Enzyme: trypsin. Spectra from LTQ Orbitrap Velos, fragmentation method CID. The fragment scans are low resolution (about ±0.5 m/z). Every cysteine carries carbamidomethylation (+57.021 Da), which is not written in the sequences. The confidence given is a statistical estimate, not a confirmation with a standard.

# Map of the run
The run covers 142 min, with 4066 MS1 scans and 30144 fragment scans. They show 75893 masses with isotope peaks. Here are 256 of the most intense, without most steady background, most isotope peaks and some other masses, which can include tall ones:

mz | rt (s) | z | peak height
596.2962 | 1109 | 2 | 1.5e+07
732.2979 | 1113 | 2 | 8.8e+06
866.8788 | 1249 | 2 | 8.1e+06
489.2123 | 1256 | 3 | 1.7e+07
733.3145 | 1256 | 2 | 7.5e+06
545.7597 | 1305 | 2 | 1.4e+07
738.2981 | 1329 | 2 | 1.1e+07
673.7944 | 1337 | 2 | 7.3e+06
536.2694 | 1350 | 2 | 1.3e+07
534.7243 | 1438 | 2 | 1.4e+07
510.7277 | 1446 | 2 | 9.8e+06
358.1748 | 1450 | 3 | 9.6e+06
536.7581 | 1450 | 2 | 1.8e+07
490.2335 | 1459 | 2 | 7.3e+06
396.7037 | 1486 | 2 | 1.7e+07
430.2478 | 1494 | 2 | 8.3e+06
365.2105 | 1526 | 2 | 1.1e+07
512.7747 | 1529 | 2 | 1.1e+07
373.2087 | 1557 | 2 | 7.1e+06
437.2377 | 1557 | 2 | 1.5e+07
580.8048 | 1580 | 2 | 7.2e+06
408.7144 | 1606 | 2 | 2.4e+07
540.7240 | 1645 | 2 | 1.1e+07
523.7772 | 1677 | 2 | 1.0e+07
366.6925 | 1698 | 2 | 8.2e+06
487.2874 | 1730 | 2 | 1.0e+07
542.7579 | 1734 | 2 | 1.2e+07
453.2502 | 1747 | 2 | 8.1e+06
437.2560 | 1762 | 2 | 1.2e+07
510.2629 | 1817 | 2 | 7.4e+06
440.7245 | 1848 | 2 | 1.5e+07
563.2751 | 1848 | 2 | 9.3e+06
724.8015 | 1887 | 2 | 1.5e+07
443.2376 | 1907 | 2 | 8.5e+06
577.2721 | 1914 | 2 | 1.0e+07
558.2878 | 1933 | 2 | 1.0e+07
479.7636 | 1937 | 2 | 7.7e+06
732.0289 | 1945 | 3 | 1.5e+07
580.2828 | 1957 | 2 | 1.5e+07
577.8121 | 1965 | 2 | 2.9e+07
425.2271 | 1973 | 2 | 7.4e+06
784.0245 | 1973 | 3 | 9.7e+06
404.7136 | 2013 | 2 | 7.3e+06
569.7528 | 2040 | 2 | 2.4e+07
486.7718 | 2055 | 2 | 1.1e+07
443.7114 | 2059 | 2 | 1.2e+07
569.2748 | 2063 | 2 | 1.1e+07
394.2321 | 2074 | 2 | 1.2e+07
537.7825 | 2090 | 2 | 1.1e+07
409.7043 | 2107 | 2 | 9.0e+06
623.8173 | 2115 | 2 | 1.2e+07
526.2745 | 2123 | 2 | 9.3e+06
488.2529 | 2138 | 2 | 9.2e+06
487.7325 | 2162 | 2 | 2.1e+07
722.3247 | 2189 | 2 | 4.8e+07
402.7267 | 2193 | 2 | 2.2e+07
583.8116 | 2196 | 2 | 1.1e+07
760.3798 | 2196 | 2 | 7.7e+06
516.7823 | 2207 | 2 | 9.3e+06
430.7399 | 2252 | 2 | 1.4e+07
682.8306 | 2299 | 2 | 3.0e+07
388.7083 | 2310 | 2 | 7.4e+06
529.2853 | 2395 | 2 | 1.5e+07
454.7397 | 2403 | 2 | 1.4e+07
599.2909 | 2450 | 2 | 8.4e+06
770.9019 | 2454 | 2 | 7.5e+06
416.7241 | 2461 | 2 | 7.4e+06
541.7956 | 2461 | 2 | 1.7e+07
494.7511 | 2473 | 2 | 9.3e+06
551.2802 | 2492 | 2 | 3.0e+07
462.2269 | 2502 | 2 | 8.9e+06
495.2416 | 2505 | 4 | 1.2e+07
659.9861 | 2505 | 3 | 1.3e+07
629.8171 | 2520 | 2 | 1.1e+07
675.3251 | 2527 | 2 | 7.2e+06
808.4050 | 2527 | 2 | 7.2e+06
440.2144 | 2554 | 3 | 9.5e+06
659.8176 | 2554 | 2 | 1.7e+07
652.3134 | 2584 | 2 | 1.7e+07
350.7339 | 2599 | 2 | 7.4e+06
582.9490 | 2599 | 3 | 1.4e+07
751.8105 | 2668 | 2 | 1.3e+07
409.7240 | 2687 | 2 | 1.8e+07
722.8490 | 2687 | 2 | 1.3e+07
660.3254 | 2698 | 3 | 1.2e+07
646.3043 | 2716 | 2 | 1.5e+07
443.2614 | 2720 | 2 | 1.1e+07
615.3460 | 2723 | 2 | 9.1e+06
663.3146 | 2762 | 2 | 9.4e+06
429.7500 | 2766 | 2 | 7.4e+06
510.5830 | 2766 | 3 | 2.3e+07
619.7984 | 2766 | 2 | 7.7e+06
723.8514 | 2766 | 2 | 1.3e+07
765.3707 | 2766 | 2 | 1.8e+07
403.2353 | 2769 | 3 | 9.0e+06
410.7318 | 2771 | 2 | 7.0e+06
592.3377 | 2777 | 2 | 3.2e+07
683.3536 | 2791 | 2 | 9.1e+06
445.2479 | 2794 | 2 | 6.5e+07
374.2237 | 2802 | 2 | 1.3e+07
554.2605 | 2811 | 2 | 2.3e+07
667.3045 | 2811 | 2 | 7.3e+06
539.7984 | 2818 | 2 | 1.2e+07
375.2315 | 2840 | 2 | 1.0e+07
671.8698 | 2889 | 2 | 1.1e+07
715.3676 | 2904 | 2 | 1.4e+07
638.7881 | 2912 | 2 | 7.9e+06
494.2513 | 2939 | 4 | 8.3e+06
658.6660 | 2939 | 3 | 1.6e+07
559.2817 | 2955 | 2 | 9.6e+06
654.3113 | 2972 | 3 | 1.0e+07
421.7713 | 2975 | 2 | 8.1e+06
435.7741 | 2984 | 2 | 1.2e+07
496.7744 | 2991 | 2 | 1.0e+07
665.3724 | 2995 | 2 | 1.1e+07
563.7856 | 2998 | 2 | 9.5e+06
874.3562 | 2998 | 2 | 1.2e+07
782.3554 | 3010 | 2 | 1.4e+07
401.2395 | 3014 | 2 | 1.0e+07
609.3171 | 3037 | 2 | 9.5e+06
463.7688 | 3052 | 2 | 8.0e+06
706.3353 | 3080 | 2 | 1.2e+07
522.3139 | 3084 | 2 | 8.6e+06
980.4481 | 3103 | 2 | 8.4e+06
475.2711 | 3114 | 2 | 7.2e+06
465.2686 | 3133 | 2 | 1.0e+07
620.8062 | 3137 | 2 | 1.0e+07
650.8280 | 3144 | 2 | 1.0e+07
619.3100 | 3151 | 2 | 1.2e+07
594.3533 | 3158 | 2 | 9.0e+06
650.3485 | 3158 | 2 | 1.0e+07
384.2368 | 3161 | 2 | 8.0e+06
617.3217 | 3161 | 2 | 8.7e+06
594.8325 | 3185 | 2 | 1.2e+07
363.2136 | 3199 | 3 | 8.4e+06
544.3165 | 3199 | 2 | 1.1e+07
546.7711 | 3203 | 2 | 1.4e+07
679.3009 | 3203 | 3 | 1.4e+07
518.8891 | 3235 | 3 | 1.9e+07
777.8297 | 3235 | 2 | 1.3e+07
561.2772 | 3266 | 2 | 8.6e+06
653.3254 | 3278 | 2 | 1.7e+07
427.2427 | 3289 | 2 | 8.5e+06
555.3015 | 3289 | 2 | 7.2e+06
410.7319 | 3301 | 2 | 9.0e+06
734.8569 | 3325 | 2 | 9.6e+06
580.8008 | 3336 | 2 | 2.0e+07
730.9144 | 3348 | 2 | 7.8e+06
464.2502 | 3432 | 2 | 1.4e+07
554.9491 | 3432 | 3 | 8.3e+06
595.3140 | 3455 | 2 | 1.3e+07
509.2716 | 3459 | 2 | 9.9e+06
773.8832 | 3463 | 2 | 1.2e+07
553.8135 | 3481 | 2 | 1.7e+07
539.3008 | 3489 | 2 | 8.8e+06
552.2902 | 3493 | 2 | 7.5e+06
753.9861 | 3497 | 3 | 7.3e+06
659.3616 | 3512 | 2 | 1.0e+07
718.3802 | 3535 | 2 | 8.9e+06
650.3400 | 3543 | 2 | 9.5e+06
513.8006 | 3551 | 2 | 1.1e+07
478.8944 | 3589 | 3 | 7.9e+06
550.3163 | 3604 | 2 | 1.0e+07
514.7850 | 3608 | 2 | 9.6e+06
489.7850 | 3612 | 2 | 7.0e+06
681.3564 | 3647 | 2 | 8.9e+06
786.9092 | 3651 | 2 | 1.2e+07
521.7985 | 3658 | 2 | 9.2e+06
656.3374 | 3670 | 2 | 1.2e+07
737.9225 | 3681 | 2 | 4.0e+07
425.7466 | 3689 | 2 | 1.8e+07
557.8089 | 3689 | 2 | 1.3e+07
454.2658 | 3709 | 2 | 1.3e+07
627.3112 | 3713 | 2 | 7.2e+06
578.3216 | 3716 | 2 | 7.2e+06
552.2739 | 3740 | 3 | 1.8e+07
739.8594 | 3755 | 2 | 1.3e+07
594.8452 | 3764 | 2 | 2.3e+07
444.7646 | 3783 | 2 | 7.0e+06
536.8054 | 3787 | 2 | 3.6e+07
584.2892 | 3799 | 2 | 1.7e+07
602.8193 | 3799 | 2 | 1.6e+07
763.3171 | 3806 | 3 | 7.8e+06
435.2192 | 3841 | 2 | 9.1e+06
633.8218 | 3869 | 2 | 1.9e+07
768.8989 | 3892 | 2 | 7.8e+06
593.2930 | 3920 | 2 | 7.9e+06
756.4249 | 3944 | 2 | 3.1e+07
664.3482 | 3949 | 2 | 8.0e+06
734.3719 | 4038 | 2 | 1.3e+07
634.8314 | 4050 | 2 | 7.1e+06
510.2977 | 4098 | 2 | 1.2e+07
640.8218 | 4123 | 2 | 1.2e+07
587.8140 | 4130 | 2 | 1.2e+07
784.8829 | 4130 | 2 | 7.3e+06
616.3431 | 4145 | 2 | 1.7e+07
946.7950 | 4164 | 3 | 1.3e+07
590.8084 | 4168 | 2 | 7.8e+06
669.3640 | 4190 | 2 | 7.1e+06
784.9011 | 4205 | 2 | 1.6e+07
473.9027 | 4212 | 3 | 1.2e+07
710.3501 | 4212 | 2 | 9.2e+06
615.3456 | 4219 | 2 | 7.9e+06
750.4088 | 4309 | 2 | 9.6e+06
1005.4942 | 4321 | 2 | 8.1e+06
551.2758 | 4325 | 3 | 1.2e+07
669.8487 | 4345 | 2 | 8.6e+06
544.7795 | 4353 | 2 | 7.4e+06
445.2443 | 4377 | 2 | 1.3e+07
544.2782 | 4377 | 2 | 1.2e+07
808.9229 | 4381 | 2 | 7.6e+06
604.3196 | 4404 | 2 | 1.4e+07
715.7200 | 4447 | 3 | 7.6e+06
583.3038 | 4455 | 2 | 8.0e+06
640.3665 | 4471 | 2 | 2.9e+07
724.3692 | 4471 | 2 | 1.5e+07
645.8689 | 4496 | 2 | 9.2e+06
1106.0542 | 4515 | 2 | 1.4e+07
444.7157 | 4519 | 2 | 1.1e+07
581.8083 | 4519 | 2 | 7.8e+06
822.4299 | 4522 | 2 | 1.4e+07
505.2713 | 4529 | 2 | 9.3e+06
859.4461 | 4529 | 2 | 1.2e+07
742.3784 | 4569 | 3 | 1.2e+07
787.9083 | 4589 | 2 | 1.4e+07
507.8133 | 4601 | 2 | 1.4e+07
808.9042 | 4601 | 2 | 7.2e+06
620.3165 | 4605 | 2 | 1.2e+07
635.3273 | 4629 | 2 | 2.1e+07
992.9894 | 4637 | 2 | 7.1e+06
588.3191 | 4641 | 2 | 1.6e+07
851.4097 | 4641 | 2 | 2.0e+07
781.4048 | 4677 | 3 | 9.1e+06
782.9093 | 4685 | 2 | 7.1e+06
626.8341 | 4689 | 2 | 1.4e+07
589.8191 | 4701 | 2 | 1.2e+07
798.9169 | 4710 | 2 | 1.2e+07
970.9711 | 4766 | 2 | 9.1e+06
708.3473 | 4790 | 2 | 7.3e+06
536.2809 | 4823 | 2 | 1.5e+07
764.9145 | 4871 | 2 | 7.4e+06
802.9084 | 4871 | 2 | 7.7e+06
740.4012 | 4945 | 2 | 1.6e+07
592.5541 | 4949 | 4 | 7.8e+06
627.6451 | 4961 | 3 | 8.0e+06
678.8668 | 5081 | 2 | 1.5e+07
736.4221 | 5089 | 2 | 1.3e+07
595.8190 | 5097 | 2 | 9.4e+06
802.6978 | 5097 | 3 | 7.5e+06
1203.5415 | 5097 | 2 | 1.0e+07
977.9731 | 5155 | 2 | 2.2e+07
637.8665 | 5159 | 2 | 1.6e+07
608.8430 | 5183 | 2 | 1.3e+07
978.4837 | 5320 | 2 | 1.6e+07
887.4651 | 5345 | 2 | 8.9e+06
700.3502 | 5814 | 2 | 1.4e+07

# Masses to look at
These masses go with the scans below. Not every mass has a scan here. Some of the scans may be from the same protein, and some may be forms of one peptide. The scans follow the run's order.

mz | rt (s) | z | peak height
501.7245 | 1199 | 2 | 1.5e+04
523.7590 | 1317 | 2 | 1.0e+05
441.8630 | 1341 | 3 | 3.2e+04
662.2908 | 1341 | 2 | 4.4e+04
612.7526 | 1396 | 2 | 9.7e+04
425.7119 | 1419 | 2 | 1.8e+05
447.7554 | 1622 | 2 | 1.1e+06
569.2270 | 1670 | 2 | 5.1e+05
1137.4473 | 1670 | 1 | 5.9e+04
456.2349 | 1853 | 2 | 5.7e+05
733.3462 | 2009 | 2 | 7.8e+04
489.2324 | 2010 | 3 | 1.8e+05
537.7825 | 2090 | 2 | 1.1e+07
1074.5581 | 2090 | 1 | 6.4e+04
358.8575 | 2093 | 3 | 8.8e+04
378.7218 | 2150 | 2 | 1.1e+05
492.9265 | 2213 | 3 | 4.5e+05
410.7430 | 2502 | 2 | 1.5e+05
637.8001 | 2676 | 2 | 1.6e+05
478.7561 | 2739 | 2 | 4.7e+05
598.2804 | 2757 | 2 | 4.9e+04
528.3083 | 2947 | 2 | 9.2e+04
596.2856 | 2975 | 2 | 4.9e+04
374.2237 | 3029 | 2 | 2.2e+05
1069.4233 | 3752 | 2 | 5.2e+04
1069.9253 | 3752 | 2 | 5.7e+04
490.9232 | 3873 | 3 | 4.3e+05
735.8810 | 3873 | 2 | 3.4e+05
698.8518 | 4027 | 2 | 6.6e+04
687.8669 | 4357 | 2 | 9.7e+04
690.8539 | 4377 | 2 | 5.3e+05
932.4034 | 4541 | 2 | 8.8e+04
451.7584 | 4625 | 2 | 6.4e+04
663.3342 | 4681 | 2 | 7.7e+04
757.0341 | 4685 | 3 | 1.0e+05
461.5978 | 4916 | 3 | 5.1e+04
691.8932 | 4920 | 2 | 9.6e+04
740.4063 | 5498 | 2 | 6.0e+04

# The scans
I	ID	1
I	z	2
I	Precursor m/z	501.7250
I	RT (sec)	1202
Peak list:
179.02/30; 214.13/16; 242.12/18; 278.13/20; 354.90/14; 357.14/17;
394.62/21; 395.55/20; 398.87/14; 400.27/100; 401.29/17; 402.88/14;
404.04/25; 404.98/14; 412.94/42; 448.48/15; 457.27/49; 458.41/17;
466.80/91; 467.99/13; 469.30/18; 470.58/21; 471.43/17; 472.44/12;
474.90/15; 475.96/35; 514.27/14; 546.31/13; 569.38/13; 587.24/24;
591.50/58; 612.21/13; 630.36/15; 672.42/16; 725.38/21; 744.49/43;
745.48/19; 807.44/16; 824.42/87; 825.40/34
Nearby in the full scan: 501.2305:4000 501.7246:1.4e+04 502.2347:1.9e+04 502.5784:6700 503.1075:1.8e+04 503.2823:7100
Sequence: GRDQGPNVC (very strong, 99%)
Identified fragments:
  179.02 y1
  214.13 b2
  278.13 y2
  412.94 b8^2
  457.27 b4
  458.41 b4 13C
  514.27 b5
  546.31 y5
  725.38 b7
  807.44 b8-17
  824.42 b8
  825.40 b8 13C

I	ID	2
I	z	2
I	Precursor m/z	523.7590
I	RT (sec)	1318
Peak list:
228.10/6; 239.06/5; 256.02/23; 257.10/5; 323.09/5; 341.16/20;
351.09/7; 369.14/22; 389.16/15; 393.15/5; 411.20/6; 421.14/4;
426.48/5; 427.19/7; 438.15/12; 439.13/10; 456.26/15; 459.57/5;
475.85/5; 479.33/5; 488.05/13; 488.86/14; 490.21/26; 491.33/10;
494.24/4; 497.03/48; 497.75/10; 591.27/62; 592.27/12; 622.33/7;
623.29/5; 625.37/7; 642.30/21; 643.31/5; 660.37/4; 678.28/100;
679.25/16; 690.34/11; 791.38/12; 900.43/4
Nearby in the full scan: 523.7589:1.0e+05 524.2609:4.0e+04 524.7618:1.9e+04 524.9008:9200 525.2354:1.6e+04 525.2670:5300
Sequence: KEM[Oxidation]WSPPR (moderate, 75%)
Identified fragments:
  369.14 y3
  438.15 y4-18
  456.26 y4
  591.27 b4
  592.27 b4 13C
  625.37 y5-17
  642.30 y5
  643.31 y5 13C
  660.37 b5-18
  678.28 b5
  679.25 b5 13C
  900.43 y7-18

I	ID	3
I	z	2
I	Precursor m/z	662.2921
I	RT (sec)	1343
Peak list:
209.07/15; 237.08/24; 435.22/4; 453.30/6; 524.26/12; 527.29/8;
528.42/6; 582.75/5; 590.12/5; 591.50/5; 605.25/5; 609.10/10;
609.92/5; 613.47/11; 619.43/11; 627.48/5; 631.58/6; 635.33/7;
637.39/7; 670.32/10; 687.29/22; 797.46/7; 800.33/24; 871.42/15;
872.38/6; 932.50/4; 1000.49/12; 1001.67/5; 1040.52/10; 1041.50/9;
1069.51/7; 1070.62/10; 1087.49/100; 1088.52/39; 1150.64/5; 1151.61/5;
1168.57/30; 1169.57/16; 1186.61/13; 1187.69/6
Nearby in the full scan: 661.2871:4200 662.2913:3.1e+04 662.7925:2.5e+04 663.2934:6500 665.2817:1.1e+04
Sequence: HVSEAICNEQH (very strong, 99%)
Identified fragments:
  209.07 a2
  237.08 b2
  435.22 b4-18
  453.30 b4
  524.26 b5
  527.29 y4
  619.43 b6-18
  637.39 b6
  670.32 y5-17
  687.29 y5
  797.46 b7
  800.33 y6
  871.42 y7
  872.38 y7 13C
  1000.49 y8
  1001.67 y8 13C
  1040.52 b9
  1069.51 y9-18
  1087.49 y9
  1088.52 y9 13C
  1150.64 b10-18
  1168.57 b10
  1186.61 y10
  1187.69 y10 13C

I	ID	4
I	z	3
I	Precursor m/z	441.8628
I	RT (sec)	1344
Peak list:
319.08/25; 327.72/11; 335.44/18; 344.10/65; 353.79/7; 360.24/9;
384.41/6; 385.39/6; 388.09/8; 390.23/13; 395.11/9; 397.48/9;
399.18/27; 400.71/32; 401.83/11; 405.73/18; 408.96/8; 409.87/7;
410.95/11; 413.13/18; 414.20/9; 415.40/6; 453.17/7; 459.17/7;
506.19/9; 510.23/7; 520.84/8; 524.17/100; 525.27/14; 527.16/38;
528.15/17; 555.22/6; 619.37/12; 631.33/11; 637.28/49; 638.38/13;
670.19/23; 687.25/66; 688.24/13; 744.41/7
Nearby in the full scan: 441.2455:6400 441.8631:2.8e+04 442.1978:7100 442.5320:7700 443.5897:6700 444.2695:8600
The same neutral mass as scan 3, at another charge and at about the same time. Shared peaks include that scan's b4, b5, b6, y4 and y5.
Sequence: HVSEAICNEQH (very strong, 99%)
Identified fragments:
  319.08 b6^2
  344.10 y5^2
  395.11 y3-18
  399.18 b7^2
  400.71 y6^2
  413.13 y3
  453.17 b4
  506.19 b5-18
  510.23 y4-17
  520.84 b9^2
  524.17 b5
  525.27 b5 13C
  527.16 y4
  528.15 y4 13C
  637.28 b6
  638.38 b6 13C
  670.19 y5-17
  687.25 y5
  688.24 y5 13C

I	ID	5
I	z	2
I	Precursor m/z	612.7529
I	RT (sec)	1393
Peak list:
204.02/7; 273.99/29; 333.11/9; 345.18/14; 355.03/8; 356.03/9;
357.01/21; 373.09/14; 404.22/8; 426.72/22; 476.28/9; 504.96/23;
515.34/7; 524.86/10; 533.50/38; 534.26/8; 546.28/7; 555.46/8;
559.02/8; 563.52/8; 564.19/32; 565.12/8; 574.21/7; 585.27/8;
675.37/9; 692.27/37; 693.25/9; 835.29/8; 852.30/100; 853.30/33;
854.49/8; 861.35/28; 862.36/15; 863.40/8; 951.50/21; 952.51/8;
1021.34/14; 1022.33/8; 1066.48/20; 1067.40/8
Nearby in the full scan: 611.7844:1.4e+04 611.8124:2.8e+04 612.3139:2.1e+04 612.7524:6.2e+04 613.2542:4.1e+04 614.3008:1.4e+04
Sequence: SADVCQCAEGK (very strong, 99%)
Identified fragments:
  204.02 y2
  273.99 b3
  333.11 y3
  345.18 a4
  355.03 b4-18
  373.09 b4
  404.22 y4
  426.72 y7^2
  476.28 y8^2
  515.34 b5-18
  524.86 y9-18^2
  533.50 y9^2
  546.28 y5-18
  564.19 y5
  565.12 y5 13C
  692.27 y6
  693.25 y6 13C
  835.29 y7-17
  852.30 y7
  853.30 y7 13C
  951.50 y8
  952.51 y8 13C
  1021.34 b9
  1022.33 b9 13C
  1066.48 y9
  1067.40 y9 13C

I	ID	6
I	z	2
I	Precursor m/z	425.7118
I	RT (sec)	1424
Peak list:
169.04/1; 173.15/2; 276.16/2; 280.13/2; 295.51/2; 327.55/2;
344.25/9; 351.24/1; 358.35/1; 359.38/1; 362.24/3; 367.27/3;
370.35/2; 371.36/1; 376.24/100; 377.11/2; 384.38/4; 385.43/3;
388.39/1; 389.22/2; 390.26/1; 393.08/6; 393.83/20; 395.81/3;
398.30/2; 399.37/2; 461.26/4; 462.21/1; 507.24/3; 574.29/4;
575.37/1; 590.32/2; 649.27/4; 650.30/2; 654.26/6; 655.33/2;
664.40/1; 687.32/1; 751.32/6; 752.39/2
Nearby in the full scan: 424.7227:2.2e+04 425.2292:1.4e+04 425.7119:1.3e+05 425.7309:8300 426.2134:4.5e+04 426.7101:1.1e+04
Sequence: VPM[Oxidation]MQTK (strong, 90%)
Identified fragments:
  344.25 b3
  367.27 y6-18^2
  376.24 y3
  377.11 y3 13C
  507.24 y4
  654.26 y5
  655.33 y5 13C
  751.32 y6
  752.39 y6 13C

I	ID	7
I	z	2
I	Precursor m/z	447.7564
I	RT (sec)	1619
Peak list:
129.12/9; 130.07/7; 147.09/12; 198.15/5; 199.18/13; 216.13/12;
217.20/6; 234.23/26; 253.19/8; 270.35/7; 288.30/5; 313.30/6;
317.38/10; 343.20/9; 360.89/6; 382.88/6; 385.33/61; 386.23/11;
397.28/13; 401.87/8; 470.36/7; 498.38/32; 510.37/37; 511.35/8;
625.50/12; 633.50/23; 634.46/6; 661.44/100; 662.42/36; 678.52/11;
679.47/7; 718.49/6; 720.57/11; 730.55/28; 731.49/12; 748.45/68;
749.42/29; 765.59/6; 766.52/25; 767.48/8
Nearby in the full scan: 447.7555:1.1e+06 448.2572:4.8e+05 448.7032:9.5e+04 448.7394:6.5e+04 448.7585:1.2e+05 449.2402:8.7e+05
Sequence: IRDIYSK (very strong, 99%)
Identified fragments:
  129.12 y1-18
  147.09 y1
  216.13 y2-18
  234.23 y2
  253.19 b2-17
  270.35 b2
  313.30 y5^2
  385.33 b3
  386.23 b3 13C
  397.28 y3
  470.36 a4
  498.38 b4
  510.37 y4
  511.35 y4 13C
  625.50 y5
  661.44 b5
  662.42 b5 13C
  730.55 b6-18
  731.49 b6-18 13C
  748.45 b6
  749.42 b6 13C

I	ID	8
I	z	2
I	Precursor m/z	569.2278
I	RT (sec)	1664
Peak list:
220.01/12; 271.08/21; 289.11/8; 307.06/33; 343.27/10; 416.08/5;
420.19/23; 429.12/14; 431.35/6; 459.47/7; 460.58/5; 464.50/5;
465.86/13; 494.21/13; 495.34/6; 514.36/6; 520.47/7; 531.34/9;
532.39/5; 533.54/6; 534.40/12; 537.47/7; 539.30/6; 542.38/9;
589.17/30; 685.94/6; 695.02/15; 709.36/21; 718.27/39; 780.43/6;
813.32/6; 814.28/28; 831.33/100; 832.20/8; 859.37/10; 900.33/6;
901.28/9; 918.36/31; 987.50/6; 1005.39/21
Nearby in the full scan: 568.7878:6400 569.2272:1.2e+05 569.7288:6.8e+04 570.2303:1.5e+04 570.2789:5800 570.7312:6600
Sequence: NQDACELSSN (very strong, 99%)
Identified fragments:
  220.01 y2
  289.11 y3-18
  307.06 y3
  420.19 y4
  429.12 b4
  589.17 b5
  709.36 y6
  718.27 b6
  780.43 y7
  813.32 b7-18
  814.28 b7-17
  831.33 b7
  832.20 b7 13C
  900.33 b8-18
  901.28 b8-17
  918.36 b8
  987.50 b9-18
  1005.39 b9

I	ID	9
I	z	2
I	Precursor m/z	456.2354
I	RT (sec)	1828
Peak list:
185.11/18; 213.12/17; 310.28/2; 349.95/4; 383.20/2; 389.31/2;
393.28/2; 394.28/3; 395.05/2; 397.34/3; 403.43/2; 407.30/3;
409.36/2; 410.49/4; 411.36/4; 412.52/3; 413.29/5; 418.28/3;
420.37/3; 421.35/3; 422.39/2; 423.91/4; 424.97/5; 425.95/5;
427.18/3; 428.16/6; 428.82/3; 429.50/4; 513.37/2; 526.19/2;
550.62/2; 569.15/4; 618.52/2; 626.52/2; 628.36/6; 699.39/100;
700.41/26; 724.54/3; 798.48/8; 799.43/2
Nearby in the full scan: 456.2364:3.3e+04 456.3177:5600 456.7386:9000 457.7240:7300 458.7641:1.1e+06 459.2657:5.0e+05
Sequence: IVACASYK (moderate, 80%)
Identified fragments:
  185.11 a2
  213.12 b2
  310.28 y2
  397.34 y3
  628.36 y5
  699.39 y6
  700.41 y6 13C
  798.48 y7
  799.43 y7 13C

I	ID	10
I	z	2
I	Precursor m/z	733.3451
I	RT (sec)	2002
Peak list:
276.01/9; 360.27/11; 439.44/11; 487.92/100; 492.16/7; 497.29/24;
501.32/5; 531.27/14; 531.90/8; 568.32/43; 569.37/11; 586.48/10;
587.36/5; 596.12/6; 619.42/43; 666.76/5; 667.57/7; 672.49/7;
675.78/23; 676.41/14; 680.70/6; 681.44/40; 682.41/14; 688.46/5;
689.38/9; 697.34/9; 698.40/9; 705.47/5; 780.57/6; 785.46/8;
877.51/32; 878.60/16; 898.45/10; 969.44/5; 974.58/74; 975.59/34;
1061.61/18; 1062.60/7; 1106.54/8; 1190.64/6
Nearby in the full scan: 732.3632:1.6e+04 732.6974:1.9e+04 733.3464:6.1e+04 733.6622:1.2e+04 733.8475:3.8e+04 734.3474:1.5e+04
Sequence: DCESPPVIAHGQR (very strong, 99%)
Identified fragments:
  276.01 b2
  360.27 y3
  439.44 y8^2
  487.92 y9^2
  492.16 b4
  497.29 y4
  531.27 y10^2
  568.32 y5
  569.37 y5 13C
  596.12 y11^2
  666.76 y12-18^2
  675.78 y12^2
  681.44 y6
  682.41 y6 13C
  780.57 y7
  785.46 b7
  877.51 y8
  878.60 y8 13C
  898.45 b8
  969.44 b9
  974.58 y9
  975.59 y9 13C
  1061.61 y10
  1062.60 y10 13C
  1106.54 b10
  1190.64 y11

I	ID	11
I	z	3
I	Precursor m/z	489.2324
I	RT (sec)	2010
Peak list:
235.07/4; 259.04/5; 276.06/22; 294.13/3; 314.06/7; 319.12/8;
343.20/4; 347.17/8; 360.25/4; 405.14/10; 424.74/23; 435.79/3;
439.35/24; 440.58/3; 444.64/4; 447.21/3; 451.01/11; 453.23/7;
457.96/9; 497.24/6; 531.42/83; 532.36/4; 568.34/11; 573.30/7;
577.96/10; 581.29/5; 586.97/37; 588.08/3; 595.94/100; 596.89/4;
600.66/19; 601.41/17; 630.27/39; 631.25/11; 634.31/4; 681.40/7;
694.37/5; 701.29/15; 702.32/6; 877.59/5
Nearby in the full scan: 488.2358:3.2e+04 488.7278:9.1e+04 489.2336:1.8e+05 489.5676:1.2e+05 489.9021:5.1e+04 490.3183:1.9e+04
Same neutral mass as scan 10, at another charge and at about the same time. Recurring here: that scan's y3, y4, y5, y6, y8, y8^2, y10^2 and y11^2.
Sequence: DCESPPVIAHGQR (very strong, 99%)
Identified fragments:
  276.06 b2
  343.20 y3-17
  360.25 y3
  405.14 b3
  439.35 y8^2
  451.01 y12^3
  497.24 y4
  531.42 y10^2
  568.34 y5
  573.30 b11-18^2
  586.97 y11-18^2
  595.94 y11^2
  681.40 y6
  877.59 y8

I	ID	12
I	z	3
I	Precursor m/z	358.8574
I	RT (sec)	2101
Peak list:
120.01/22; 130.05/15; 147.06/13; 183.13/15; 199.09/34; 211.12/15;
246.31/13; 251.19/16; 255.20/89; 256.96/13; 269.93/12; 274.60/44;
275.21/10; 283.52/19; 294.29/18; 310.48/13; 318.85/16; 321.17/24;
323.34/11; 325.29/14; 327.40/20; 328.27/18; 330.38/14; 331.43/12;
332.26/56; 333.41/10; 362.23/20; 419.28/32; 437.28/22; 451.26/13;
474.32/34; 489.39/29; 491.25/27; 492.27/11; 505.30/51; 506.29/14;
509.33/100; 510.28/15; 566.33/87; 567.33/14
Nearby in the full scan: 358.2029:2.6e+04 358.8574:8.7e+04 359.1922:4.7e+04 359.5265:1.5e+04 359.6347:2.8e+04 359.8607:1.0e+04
Sequence: HLVSEFSQK (strong, 90%)
Identified fragments:
  120.01 imm. F
  147.06 y1
  251.19 b2
  255.20 y4^2
  275.21 y2
  332.26 b3-18
  362.23 y3
  419.28 b4-18
  437.28 b4
  509.33 y4
  510.28 y4 13C
  566.33 b5
  567.33 b5 13C

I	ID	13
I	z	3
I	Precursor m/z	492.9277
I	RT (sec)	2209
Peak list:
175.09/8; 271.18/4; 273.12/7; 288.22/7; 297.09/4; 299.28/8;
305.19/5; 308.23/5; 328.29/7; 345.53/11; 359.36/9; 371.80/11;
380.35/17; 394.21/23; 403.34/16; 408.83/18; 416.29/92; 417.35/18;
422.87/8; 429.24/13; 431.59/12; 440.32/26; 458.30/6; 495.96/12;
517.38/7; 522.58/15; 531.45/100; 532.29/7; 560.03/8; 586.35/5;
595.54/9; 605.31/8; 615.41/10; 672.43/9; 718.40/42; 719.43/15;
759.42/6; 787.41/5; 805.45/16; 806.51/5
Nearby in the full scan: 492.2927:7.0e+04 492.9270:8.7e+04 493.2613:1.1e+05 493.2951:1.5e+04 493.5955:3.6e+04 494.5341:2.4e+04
Sequence: MRKAEPSYPELR (very weak, 30%)
Identified fragments:
  175.09 y1
  416.29 b3
  431.59 y7^2
  495.96 y8^2
  531.45 y9^2
  595.54 y10^2 or b10^2

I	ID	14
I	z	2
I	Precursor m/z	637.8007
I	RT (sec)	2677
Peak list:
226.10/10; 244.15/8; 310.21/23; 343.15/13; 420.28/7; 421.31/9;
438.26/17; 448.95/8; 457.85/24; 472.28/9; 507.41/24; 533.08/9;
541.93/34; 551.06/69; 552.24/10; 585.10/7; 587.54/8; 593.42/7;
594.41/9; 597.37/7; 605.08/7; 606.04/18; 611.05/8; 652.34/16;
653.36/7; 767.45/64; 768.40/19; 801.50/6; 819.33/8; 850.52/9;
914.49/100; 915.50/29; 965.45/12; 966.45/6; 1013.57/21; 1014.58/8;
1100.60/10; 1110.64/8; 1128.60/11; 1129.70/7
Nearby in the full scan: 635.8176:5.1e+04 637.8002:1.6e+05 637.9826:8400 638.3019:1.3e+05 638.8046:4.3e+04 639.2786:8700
Sequence: SSSVM[Oxidation]DTLQYK (very strong, 99%)
Identified fragments:
  244.15 b3-18
  310.21 y2
  343.15 b4-18
  420.28 y3-18
  421.31 y3-17
  438.26 y3
  448.95 y7-18^2
  457.85 y7^2
  507.41 y8^2
  541.93 y9-18^2
  551.06 y9^2
  594.41 y10^2
  652.34 y5
  653.36 y5 13C
  767.45 y6
  768.40 y6 13C
  819.33 b8-18
  914.49 y7
  915.50 y7 13C
  965.45 b9
  966.45 b9 13C
  1013.57 y8
  1014.58 y8 13C
  1100.60 y9
  1128.60 b10
  1129.70 b10 13C

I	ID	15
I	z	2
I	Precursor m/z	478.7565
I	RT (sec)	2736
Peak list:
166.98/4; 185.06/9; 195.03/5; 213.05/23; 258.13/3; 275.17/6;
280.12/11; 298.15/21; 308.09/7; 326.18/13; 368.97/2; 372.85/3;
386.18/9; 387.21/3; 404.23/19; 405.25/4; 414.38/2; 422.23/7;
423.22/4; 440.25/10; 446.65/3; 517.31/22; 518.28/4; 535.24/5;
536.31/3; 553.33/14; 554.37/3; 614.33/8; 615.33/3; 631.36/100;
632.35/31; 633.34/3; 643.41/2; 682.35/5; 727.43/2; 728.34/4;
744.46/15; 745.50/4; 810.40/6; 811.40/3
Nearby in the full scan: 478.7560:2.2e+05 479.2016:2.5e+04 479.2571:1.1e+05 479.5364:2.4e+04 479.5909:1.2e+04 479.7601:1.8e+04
Sequence: NDLPLEGAK (very strong, 98%)
Identified fragments:
  213.05 b2-17
  258.13 y3-17
  275.17 y3
  326.18 b3-17
  386.18 y4-18
  404.23 y4
  405.25 y4 13C
  422.23 b4-18
  440.25 b4
  517.31 y5
  518.28 y5 13C
  535.24 b5-18
  553.33 b5
  554.37 b5 13C
  614.33 y6
  615.33 y6 13C
  682.35 b6
  727.43 y7
  810.40 b8
  811.40 b8 13C

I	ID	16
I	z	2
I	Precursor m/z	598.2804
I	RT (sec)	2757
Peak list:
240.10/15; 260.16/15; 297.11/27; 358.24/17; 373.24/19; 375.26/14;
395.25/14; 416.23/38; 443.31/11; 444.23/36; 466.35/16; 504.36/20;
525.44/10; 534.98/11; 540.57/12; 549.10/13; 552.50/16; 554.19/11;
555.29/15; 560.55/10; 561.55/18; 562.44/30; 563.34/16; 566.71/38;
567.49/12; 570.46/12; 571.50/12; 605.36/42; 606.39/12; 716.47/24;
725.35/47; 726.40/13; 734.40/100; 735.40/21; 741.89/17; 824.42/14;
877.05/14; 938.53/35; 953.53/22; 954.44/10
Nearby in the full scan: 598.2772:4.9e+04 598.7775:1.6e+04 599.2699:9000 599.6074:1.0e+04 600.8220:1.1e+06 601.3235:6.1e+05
Sequence: EQGFETEDIK (strong, 95%)
Identified fragments:
  240.10 b2-18
  260.16 y2
  297.11 b3-18
  358.24 y3-17
  375.26 y3
  444.23 b4-18
  504.36 y4
  605.36 y5
  606.39 y5 13C
  734.40 y6
  735.40 y6 13C
  938.53 y8

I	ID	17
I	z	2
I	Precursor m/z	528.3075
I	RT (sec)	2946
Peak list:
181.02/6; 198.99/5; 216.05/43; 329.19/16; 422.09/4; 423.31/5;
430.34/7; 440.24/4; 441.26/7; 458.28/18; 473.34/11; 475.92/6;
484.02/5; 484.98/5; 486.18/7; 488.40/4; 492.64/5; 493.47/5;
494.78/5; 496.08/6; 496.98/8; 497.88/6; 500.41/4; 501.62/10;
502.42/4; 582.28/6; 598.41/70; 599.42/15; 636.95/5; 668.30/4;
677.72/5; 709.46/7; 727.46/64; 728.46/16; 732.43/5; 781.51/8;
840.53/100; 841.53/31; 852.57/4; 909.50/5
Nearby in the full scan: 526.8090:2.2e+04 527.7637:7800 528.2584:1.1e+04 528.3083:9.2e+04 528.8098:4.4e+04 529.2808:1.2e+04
Sequence: SQIEPLIQK (very strong, 99%)
Identified fragments:
  216.05 b2
  329.19 b3
  430.34 a4
  440.24 b4-18
  441.26 b4-17
  458.28 b4
  484.98 y8^2
  598.41 y5
  599.42 y5 13C
  668.30 b6
  709.46 y6-18
  727.46 y6
  728.46 y6 13C
  781.51 b7
  840.53 y7
  841.53 y7 13C
  909.50 b8

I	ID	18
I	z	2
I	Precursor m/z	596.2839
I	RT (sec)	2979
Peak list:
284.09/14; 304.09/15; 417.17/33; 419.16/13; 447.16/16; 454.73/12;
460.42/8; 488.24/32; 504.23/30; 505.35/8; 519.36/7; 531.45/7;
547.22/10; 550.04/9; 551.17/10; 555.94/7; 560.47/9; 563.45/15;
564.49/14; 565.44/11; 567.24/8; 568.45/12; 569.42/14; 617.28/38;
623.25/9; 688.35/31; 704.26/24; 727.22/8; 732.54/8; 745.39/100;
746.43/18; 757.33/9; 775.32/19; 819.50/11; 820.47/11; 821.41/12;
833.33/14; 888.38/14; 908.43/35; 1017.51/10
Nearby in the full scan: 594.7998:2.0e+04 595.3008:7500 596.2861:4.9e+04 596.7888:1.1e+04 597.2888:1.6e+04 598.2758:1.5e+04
Sequence: TQESQNSLER (strong, 85%)
Identified fragments:
  304.09 y2
  417.17 y3
  504.23 y4
  505.35 y4 13C
  688.35 b6
  757.33 b7-18
  775.32 b7
  833.33 y7
  888.38 b8
  1017.51 b9

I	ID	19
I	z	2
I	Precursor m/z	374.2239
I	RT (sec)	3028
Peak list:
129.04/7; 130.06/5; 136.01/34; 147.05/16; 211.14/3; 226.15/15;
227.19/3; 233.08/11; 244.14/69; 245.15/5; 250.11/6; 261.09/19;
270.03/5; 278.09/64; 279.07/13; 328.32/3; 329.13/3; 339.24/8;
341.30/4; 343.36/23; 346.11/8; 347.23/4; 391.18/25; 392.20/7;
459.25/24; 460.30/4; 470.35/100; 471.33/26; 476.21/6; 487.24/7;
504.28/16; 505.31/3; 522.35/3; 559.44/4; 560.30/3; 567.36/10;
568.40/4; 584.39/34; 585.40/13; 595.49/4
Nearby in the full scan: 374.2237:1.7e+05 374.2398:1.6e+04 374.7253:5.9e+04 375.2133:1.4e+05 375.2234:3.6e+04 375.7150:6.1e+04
Sequence: SGVILMK (moderate, 70%)
Identified fragments:
  129.04 y1-18
  147.05 y1
  226.15 b3-18
  244.14 b3
  261.09 y2-17
  278.09 y2
  339.24 b4-18
  391.18 y3
  392.20 y3 13C
  470.35 b5
  471.33 b5 13C
  487.24 y4-17
  504.28 y4
  505.31 y4 13C

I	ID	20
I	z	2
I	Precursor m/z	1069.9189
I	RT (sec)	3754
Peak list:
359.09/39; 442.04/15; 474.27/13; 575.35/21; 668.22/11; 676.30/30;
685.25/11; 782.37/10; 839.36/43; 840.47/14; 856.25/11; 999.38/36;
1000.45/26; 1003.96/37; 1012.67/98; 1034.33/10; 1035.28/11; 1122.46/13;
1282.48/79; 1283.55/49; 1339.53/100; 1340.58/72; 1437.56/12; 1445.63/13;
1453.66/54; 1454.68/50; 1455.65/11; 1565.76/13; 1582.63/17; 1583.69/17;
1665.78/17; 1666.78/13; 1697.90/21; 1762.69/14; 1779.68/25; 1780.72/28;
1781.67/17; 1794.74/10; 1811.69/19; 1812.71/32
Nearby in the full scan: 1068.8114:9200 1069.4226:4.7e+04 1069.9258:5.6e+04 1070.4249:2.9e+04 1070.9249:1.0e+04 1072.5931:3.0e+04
Sequence: NPDNDEN[Deamidated]GPWCYTTDPDK (moderate, 65%); or N[Deamidated]PDNDENGPWCYTTDPDK (very weak, 10%)
The fragments leave the site open.
Identified fragments, taking the likeliest candidate:
  359.09 y3
  474.27 y4
  575.35 y5
  668.22 b6-17
  676.30 y6
  685.25 b6
  782.37 b7-18
  839.36 y7
  840.47 y7 13C
  999.38 y8
  1000.45 y8 13C
  1003.96 y17-18^2
  1012.67 y17^2
  1122.46 b10-18
  1282.48 y10
  1283.55 y10 13C
  1339.53 y11
  1340.58 y11 13C
  1437.56 y12-17
  1445.63 b12-18
  1565.76 y13-18
  1665.78 b14
  1666.78 b14 13C
  1762.69 b15-18
  1794.74 y15-18
  1812.71 y15

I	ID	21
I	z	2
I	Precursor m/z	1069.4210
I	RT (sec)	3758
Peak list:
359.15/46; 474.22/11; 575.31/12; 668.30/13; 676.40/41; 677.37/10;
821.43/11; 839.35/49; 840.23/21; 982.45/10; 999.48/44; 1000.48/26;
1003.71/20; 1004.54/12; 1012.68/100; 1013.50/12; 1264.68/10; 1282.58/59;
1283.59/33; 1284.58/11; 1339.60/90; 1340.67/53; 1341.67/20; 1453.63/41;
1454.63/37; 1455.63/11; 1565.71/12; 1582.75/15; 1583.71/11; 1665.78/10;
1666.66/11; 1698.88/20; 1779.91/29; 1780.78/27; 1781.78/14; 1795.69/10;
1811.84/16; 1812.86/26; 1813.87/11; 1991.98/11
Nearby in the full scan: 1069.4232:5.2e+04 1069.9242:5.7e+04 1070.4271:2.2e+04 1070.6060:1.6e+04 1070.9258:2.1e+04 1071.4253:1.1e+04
Sequence: NPDNDENGPWCYTTDPDK (very strong, 99%)
Identified fragments:
  359.15 y3
  474.22 y4
  575.31 y5
  668.30 b6-17
  676.40 y6
  677.37 y6 13C
  821.43 y7-18
  839.35 y7 or b8-17
  982.45 y8-17
  999.48 y8
  1000.48 y8 13C
  1012.68 y17^2
  1264.68 y10-18
  1282.58 y10
  1283.59 y10 13C
  1339.60 y11
  1340.67 y11 13C
  1453.63 y12
  1454.63 y12 13C
  1565.71 y13-17
  1582.75 y13
  1583.71 y13 13C
  1811.84 y15
  1991.98 b17

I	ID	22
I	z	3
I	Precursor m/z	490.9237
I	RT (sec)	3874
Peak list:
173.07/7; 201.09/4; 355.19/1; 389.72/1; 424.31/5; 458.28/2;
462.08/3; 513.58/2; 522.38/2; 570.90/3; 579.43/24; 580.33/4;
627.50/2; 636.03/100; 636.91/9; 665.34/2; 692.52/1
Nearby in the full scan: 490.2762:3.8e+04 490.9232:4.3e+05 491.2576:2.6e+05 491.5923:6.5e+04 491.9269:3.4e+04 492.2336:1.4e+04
Sequence: SLLNQHICAVMGK (very strong, 99%)
Identified fragments:
  173.07 a2
  201.09 b2
  424.31 y11^3
  462.08 y12^3
  579.43 y10^2
  636.03 y11^2
  665.34 y6

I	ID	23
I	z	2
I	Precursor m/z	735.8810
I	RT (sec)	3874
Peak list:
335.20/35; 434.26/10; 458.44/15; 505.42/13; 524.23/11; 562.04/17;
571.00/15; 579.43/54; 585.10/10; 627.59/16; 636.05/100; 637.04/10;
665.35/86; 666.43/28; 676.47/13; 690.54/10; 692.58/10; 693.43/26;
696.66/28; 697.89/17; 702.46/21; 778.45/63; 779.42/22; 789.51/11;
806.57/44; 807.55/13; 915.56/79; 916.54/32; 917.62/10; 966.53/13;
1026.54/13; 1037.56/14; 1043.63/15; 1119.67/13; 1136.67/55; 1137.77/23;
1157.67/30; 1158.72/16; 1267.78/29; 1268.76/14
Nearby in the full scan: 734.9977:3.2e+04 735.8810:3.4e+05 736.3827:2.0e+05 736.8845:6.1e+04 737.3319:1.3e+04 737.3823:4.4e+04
The same neutral mass as scan 22, at another charge and at about the same time. The peaks in common include scan 22's y6, y10^2 and y11^2.
Sequence: SLLNQHICAVMGK (very strong, 99%)
Identified fragments:
  335.20 y3
  434.26 y4
  458.44 y8^2
  505.42 y5
  579.43 y10^2
  636.05 y11^2
  665.35 y6
  666.43 y6 13C
  676.47 b6-17
  692.58 y12^2
  693.43 b6
  778.45 y7
  779.42 y7 13C
  789.51 b7-17
  806.57 b7
  807.55 b7 13C
  915.56 y8
  916.54 y8 13C
  966.53 b8
  1026.54 y9-17
  1037.56 b9
  1043.63 y9
  1119.67 b10-17
  1136.67 b10
  1137.77 b10 13C
  1157.67 y10
  1158.72 y10 13C
  1267.78 b11
  1268.76 b11 13C

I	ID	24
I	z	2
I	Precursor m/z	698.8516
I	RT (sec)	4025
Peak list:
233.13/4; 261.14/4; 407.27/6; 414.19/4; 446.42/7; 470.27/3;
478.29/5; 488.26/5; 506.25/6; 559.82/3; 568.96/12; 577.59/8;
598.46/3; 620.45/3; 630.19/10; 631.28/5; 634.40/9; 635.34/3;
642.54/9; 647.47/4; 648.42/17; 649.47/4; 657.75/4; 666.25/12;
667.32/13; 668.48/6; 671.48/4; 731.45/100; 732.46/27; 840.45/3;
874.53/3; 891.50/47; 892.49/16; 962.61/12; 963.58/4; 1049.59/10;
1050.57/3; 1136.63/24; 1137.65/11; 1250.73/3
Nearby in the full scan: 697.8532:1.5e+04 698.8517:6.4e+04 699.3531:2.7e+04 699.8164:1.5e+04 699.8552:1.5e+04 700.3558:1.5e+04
Sequence: LFSSACPGGIM[Oxidation]LK (very strong, 99%)
Identified fragments:
  233.13 a2
  261.14 b2
  446.42 y8^2
  478.29 a5
  488.26 b5-18
  506.25 b5
  559.82 y11-18^2
  568.96 y11^2
  577.59 y5
  634.40 y6
  635.34 y6 13C
  642.54 y12^2
  648.42 b6-18
  649.47 b6-18 13C
  666.25 b6
  731.45 y7
  732.46 y7 13C
  874.53 y8-17
  891.50 y8
  892.49 y8 13C
  962.61 y9
  963.58 y9 13C
  1049.59 y10
  1050.57 y10 13C
  1136.63 y11
  1250.73 b12

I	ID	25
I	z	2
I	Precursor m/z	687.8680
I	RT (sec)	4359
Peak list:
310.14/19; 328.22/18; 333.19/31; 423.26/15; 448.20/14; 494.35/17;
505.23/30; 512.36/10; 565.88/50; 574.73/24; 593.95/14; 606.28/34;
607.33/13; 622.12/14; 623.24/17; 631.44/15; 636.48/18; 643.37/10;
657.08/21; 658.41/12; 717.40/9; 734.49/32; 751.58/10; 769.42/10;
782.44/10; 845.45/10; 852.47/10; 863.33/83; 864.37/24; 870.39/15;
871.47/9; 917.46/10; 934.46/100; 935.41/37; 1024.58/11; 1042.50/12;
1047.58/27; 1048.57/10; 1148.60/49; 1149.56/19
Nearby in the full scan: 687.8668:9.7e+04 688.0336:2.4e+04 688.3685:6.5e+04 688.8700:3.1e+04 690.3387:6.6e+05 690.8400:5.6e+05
Sequence: LLTLAEQTGDWK (very strong, 99%)
Identified fragments:
  310.14 b3-18
  328.22 b3
  333.19 y2
  423.26 b4-18
  448.20 y3
  494.35 b5-18
  505.23 y4
  512.36 b5
  565.88 y10-18^2
  574.73 y10^2
  606.28 y5
  607.33 y5 13C
  631.44 y11^2
  734.49 y6
  769.42 b7
  852.47 b8-18
  863.33 y7
  864.37 y7 13C
  870.39 b8
  871.47 b8 13C
  934.46 y8
  935.41 y8 13C
  1024.58 b10-18
  1042.50 b10
  1047.58 y9
  1048.57 y9 13C
  1148.60 y10
  1149.56 y10 13C

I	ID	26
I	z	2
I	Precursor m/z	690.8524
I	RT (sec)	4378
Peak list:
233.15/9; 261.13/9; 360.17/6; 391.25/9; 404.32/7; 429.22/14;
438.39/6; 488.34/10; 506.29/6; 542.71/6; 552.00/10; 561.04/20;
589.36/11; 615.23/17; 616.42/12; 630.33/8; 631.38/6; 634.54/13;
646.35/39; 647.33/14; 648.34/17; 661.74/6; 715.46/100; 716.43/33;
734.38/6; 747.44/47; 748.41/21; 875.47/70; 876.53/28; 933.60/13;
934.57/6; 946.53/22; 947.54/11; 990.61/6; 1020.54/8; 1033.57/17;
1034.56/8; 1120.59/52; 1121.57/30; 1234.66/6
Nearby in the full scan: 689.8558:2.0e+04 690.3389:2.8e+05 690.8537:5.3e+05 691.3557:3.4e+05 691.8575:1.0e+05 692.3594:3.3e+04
Compared with scan 24, the neutral mass is about 16.00 Da lighter. Recurring here: that scan's b2 and b5. Moved by the same mass, divided by the ion's charge: that scan's b12 to 1234.66, y7 to 715.46, y8 to 875.47, y8^2 to 438.39, y9 to 946.53.
Sequence: LFSSACPGGIMLK (very strong, 99%)
Identified fragments:
  233.15 a2
  261.13 b2
  391.25 y3
  438.39 y8^2
  488.34 b5-18
  506.29 b5
  552.00 y11-18^2
  561.04 y11^2
  634.54 y12^2
  648.34 b6-18
  715.46 y7
  716.43 y7 13C
  875.47 y8
  876.53 y8 13C
  946.53 y9
  947.54 y9 13C
  990.61 b10
  1033.57 y10
  1034.56 y10 13C
  1120.59 y11
  1121.57 b11
  1234.66 b12

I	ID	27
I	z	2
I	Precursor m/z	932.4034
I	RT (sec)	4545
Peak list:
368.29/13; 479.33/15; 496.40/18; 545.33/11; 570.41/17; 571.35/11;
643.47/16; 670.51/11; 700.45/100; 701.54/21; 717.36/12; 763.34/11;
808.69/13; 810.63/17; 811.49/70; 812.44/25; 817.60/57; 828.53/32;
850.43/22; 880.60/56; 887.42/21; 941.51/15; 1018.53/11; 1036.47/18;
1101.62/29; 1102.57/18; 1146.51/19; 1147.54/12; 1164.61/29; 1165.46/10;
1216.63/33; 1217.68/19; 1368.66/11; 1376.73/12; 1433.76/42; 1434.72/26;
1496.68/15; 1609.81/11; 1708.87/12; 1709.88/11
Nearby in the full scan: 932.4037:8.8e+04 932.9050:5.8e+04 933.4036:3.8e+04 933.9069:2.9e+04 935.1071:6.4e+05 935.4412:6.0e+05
Sequence: TEAEGCDCLQGFQLVH (very strong, 99%)
Identified fragments:
  368.29 y3
  479.33 y4-17
  496.40 y4
  643.47 y5
  700.45 y6
  701.54 y6 13C
  717.36 y12^2
  763.34 b7
  808.69 y14-18^2
  811.49 y7-17
  812.44 y7-17 13C
  817.60 y14^2
  828.53 y7
  941.51 y8
  1018.53 b9-18
  1036.47 b9
  1101.62 y9
  1102.57 y9 13C
  1146.51 b10-18
  1164.61 b10
  1165.46 b10 13C
  1216.63 y10
  1217.68 y10 13C
  1368.66 b12
  1376.73 y11
  1433.76 y12
  1434.72 y12 13C
  1496.68 b13
  1609.81 b14
  1708.87 b15
  1709.88 b15 13C

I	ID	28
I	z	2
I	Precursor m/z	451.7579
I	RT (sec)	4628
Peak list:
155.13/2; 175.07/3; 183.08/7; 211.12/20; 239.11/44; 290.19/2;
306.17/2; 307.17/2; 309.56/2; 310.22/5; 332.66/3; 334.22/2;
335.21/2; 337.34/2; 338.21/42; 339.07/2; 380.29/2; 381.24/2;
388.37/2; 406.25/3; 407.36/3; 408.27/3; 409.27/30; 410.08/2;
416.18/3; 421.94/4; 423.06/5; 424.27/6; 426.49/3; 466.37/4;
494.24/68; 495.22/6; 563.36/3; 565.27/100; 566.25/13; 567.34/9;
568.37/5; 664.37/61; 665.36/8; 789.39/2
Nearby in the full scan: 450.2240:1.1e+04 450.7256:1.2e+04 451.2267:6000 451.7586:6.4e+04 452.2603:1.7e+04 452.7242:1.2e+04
Sequence: [Acetyl]-APVIAAYR (very strong, 99%)
Identified fragments:
  175.07 y1
  183.08 a2
  211.12 b2
  310.22 b3
  338.21 y2
  409.27 y3
  410.08 y3 13C
  494.24 b5
  495.22 b5 13C
  565.27 b6
  566.25 b6 13C
  789.39 y7

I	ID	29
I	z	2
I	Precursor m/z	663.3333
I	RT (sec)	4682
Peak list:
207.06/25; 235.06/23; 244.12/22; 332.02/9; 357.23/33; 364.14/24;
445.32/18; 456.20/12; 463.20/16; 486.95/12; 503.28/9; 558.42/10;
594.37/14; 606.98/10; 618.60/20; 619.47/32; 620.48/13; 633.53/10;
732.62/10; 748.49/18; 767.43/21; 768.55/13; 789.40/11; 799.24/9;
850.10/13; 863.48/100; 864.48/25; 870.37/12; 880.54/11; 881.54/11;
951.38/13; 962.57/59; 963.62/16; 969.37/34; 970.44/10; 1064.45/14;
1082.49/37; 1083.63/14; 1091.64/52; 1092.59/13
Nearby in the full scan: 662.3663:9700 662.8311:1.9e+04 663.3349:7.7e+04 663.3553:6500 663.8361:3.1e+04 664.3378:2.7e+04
Sequence: SFEVDEYVLPK (very strong, 99%)
Identified fragments:
  207.06 a2
  235.06 b2
  244.12 y2
  357.23 y3
  364.14 b3
  445.32 b4-18
  456.20 y4
  463.20 b4
  619.47 y5
  620.48 y5 13C
  748.49 y6
  863.48 y7
  864.48 y7 13C
  870.37 b7
  951.38 b8-18
  962.57 y8
  963.62 y8 13C
  969.37 b8
  970.44 b8 13C
  1064.45 b9-18
  1082.49 b9
  1083.63 b9 13C
  1091.64 y9
  1092.59 y9 13C

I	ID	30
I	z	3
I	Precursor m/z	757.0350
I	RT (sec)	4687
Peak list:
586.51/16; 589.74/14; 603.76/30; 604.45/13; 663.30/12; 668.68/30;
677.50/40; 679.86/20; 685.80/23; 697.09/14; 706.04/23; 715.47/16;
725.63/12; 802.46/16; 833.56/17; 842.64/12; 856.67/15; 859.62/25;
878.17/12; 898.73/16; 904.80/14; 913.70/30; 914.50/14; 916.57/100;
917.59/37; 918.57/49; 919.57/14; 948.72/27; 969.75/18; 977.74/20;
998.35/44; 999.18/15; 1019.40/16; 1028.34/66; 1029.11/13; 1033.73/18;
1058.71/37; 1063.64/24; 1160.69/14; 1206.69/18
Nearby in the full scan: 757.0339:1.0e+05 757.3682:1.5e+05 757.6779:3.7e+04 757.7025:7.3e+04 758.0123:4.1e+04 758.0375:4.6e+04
Sequence: DVTQNSFHNYFGGSEIVVAGK (very strong, 99%)
Identified fragments:
  586.51 y6
  603.76 b10^2
  677.50 b11^2
  697.09 b12-18^2
  706.04 b12^2
  715.47 y7
  802.46 y8
  833.56 b15-18^2
  842.64 b15^2
  856.67 y16^2
  859.62 y9
  913.70 y17^2
  916.57 y10
  917.59 y10 13C
  948.72 b17^2
  977.74 y18^2
  998.35 b18^2
  1028.34 y19^2
  1033.73 b19^2
  1063.64 y11
  1206.69 b10

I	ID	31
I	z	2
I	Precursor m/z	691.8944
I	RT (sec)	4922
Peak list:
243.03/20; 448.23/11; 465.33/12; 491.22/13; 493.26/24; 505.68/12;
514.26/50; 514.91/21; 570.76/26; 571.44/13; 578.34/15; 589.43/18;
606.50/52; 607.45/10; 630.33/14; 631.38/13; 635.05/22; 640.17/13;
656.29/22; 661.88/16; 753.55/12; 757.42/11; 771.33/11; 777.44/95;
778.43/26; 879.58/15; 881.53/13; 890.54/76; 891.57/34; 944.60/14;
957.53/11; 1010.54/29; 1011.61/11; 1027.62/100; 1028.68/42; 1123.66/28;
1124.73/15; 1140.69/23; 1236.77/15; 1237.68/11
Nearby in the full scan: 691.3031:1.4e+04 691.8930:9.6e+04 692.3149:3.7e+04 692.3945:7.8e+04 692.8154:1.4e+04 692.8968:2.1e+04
Sequence: NGAIHIFQEIIK (very strong, 99%)
Identified fragments:
  243.03 b3
  465.33 a5
  493.26 b5
  514.26 y8^2
  570.76 y9^2
  578.34 a6
  606.50 y10^2 or b6
  630.33 y5
  635.05 y11^2
  753.55 b7
  777.44 y6
  778.43 y6 13C
  881.53 b8
  890.54 y7
  891.57 y7 13C
  1010.54 b9
  1011.61 b9 13C
  1027.62 y8
  1028.68 y8 13C
  1123.66 b10 or y9-17
  1140.69 y9
  1236.77 b11
  1237.68 b11 13C

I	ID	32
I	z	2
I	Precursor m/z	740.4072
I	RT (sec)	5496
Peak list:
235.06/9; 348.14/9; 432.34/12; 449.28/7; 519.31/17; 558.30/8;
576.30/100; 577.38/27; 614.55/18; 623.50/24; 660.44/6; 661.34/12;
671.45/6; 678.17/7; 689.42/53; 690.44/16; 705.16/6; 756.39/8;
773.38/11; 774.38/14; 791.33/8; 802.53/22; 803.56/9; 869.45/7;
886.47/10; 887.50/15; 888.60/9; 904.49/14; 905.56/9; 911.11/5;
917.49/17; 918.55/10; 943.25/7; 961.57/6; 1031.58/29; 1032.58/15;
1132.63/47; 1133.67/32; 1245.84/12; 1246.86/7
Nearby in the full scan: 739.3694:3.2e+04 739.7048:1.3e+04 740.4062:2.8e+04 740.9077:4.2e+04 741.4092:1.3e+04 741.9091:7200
Sequence: SFITNDLLGSALTK (very strong, 99%)
Identified fragments:
  235.06 b2
  348.14 b3
  432.34 y4
  449.28 b4
  519.31 y5
  558.30 y6-18
  576.30 y6
  577.38 y6 13C
  614.55 y12-18^2
  623.50 y12^2
  660.44 b6-18
  661.34 b6-17
  671.45 y7-18
  678.17 b6
  689.42 y7
  690.44 y7 13C
  773.38 b7-18
  774.38 b7-17
  791.33 b7
  802.53 y8
  803.56 y8 13C
  886.47 b8-18
  887.50 b8-17
  888.60 b8-17 13C
  904.49 b8
  905.56 b8 13C
  917.49 y9
  918.55 y9 13C
  961.57 b9
  1031.58 y10
  1032.58 y10 13C
  1132.63 y11
  1133.67 y11 13C
  1245.84 y12
  1246.86 y12 13C

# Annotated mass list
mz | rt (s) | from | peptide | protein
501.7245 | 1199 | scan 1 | GRDQGPNVC | -
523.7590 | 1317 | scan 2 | KEM[Oxidation]WSPPR (uncertain) | -
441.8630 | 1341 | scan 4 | HVSEAICNEQH | -
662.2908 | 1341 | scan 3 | HVSEAICNEQH | -
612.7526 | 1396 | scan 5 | SADVCQCAEGK | -
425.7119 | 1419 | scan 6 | VPM[Oxidation]MQTK | -
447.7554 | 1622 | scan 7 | IRDIYSK | -
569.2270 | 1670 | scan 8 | NQDACELSSN | -
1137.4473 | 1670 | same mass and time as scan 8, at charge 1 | NQDACELSSN | -
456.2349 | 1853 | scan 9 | IVACASYK (uncertain) | -
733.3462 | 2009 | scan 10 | DCESPPVIAHGQR | -
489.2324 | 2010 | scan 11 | DCESPPVIAHGQR | -
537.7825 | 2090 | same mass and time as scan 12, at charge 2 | HLVSEFSQK | sgaB
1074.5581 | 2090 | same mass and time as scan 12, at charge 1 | HLVSEFSQK | sgaB
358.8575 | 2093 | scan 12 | HLVSEFSQK | sgaB
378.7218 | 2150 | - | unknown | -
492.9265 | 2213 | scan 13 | MRKAEPSYPELR (only a guess) | -
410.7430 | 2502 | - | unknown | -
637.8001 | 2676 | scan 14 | SSSVM[Oxidation]DTLQYK | -
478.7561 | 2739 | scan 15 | NDLPLEGAK | -
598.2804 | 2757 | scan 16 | EQGFETEDIK | -
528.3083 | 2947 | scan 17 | SQIEPLIQK | -
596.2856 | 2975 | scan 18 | TQESQNSLER | -
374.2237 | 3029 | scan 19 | SGVILMK (uncertain) | -
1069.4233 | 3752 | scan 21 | NPDNDENGPWCYTTDPDK | -
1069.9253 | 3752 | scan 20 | NPDNDEN[Deamidated]GPWCYTTDPDK (uncertain) | -
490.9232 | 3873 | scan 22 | SLLNQHICAVMGK | -
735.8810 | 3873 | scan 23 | SLLNQHICAVMGK | -
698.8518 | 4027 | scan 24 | LFSSACPGGIM[Oxidation]LK | -
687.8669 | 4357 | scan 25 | LLTLAEQTGDWK | -
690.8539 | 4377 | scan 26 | LFSSACPGGIMLK | -
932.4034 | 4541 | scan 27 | TEAEGCDCLQGFQLVH | -
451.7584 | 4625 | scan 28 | [Acetyl]-APVIAAYR | -
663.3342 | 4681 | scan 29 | SFEVDEYVLPK | -
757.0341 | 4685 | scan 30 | DVTQNSFHNYFGGSEIVVAGK | -
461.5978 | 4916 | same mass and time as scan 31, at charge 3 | NGAIHIFQEIIK | -
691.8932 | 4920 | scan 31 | NGAIHIFQEIIK | -
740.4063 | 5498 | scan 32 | SFITNDLLGSALTK | -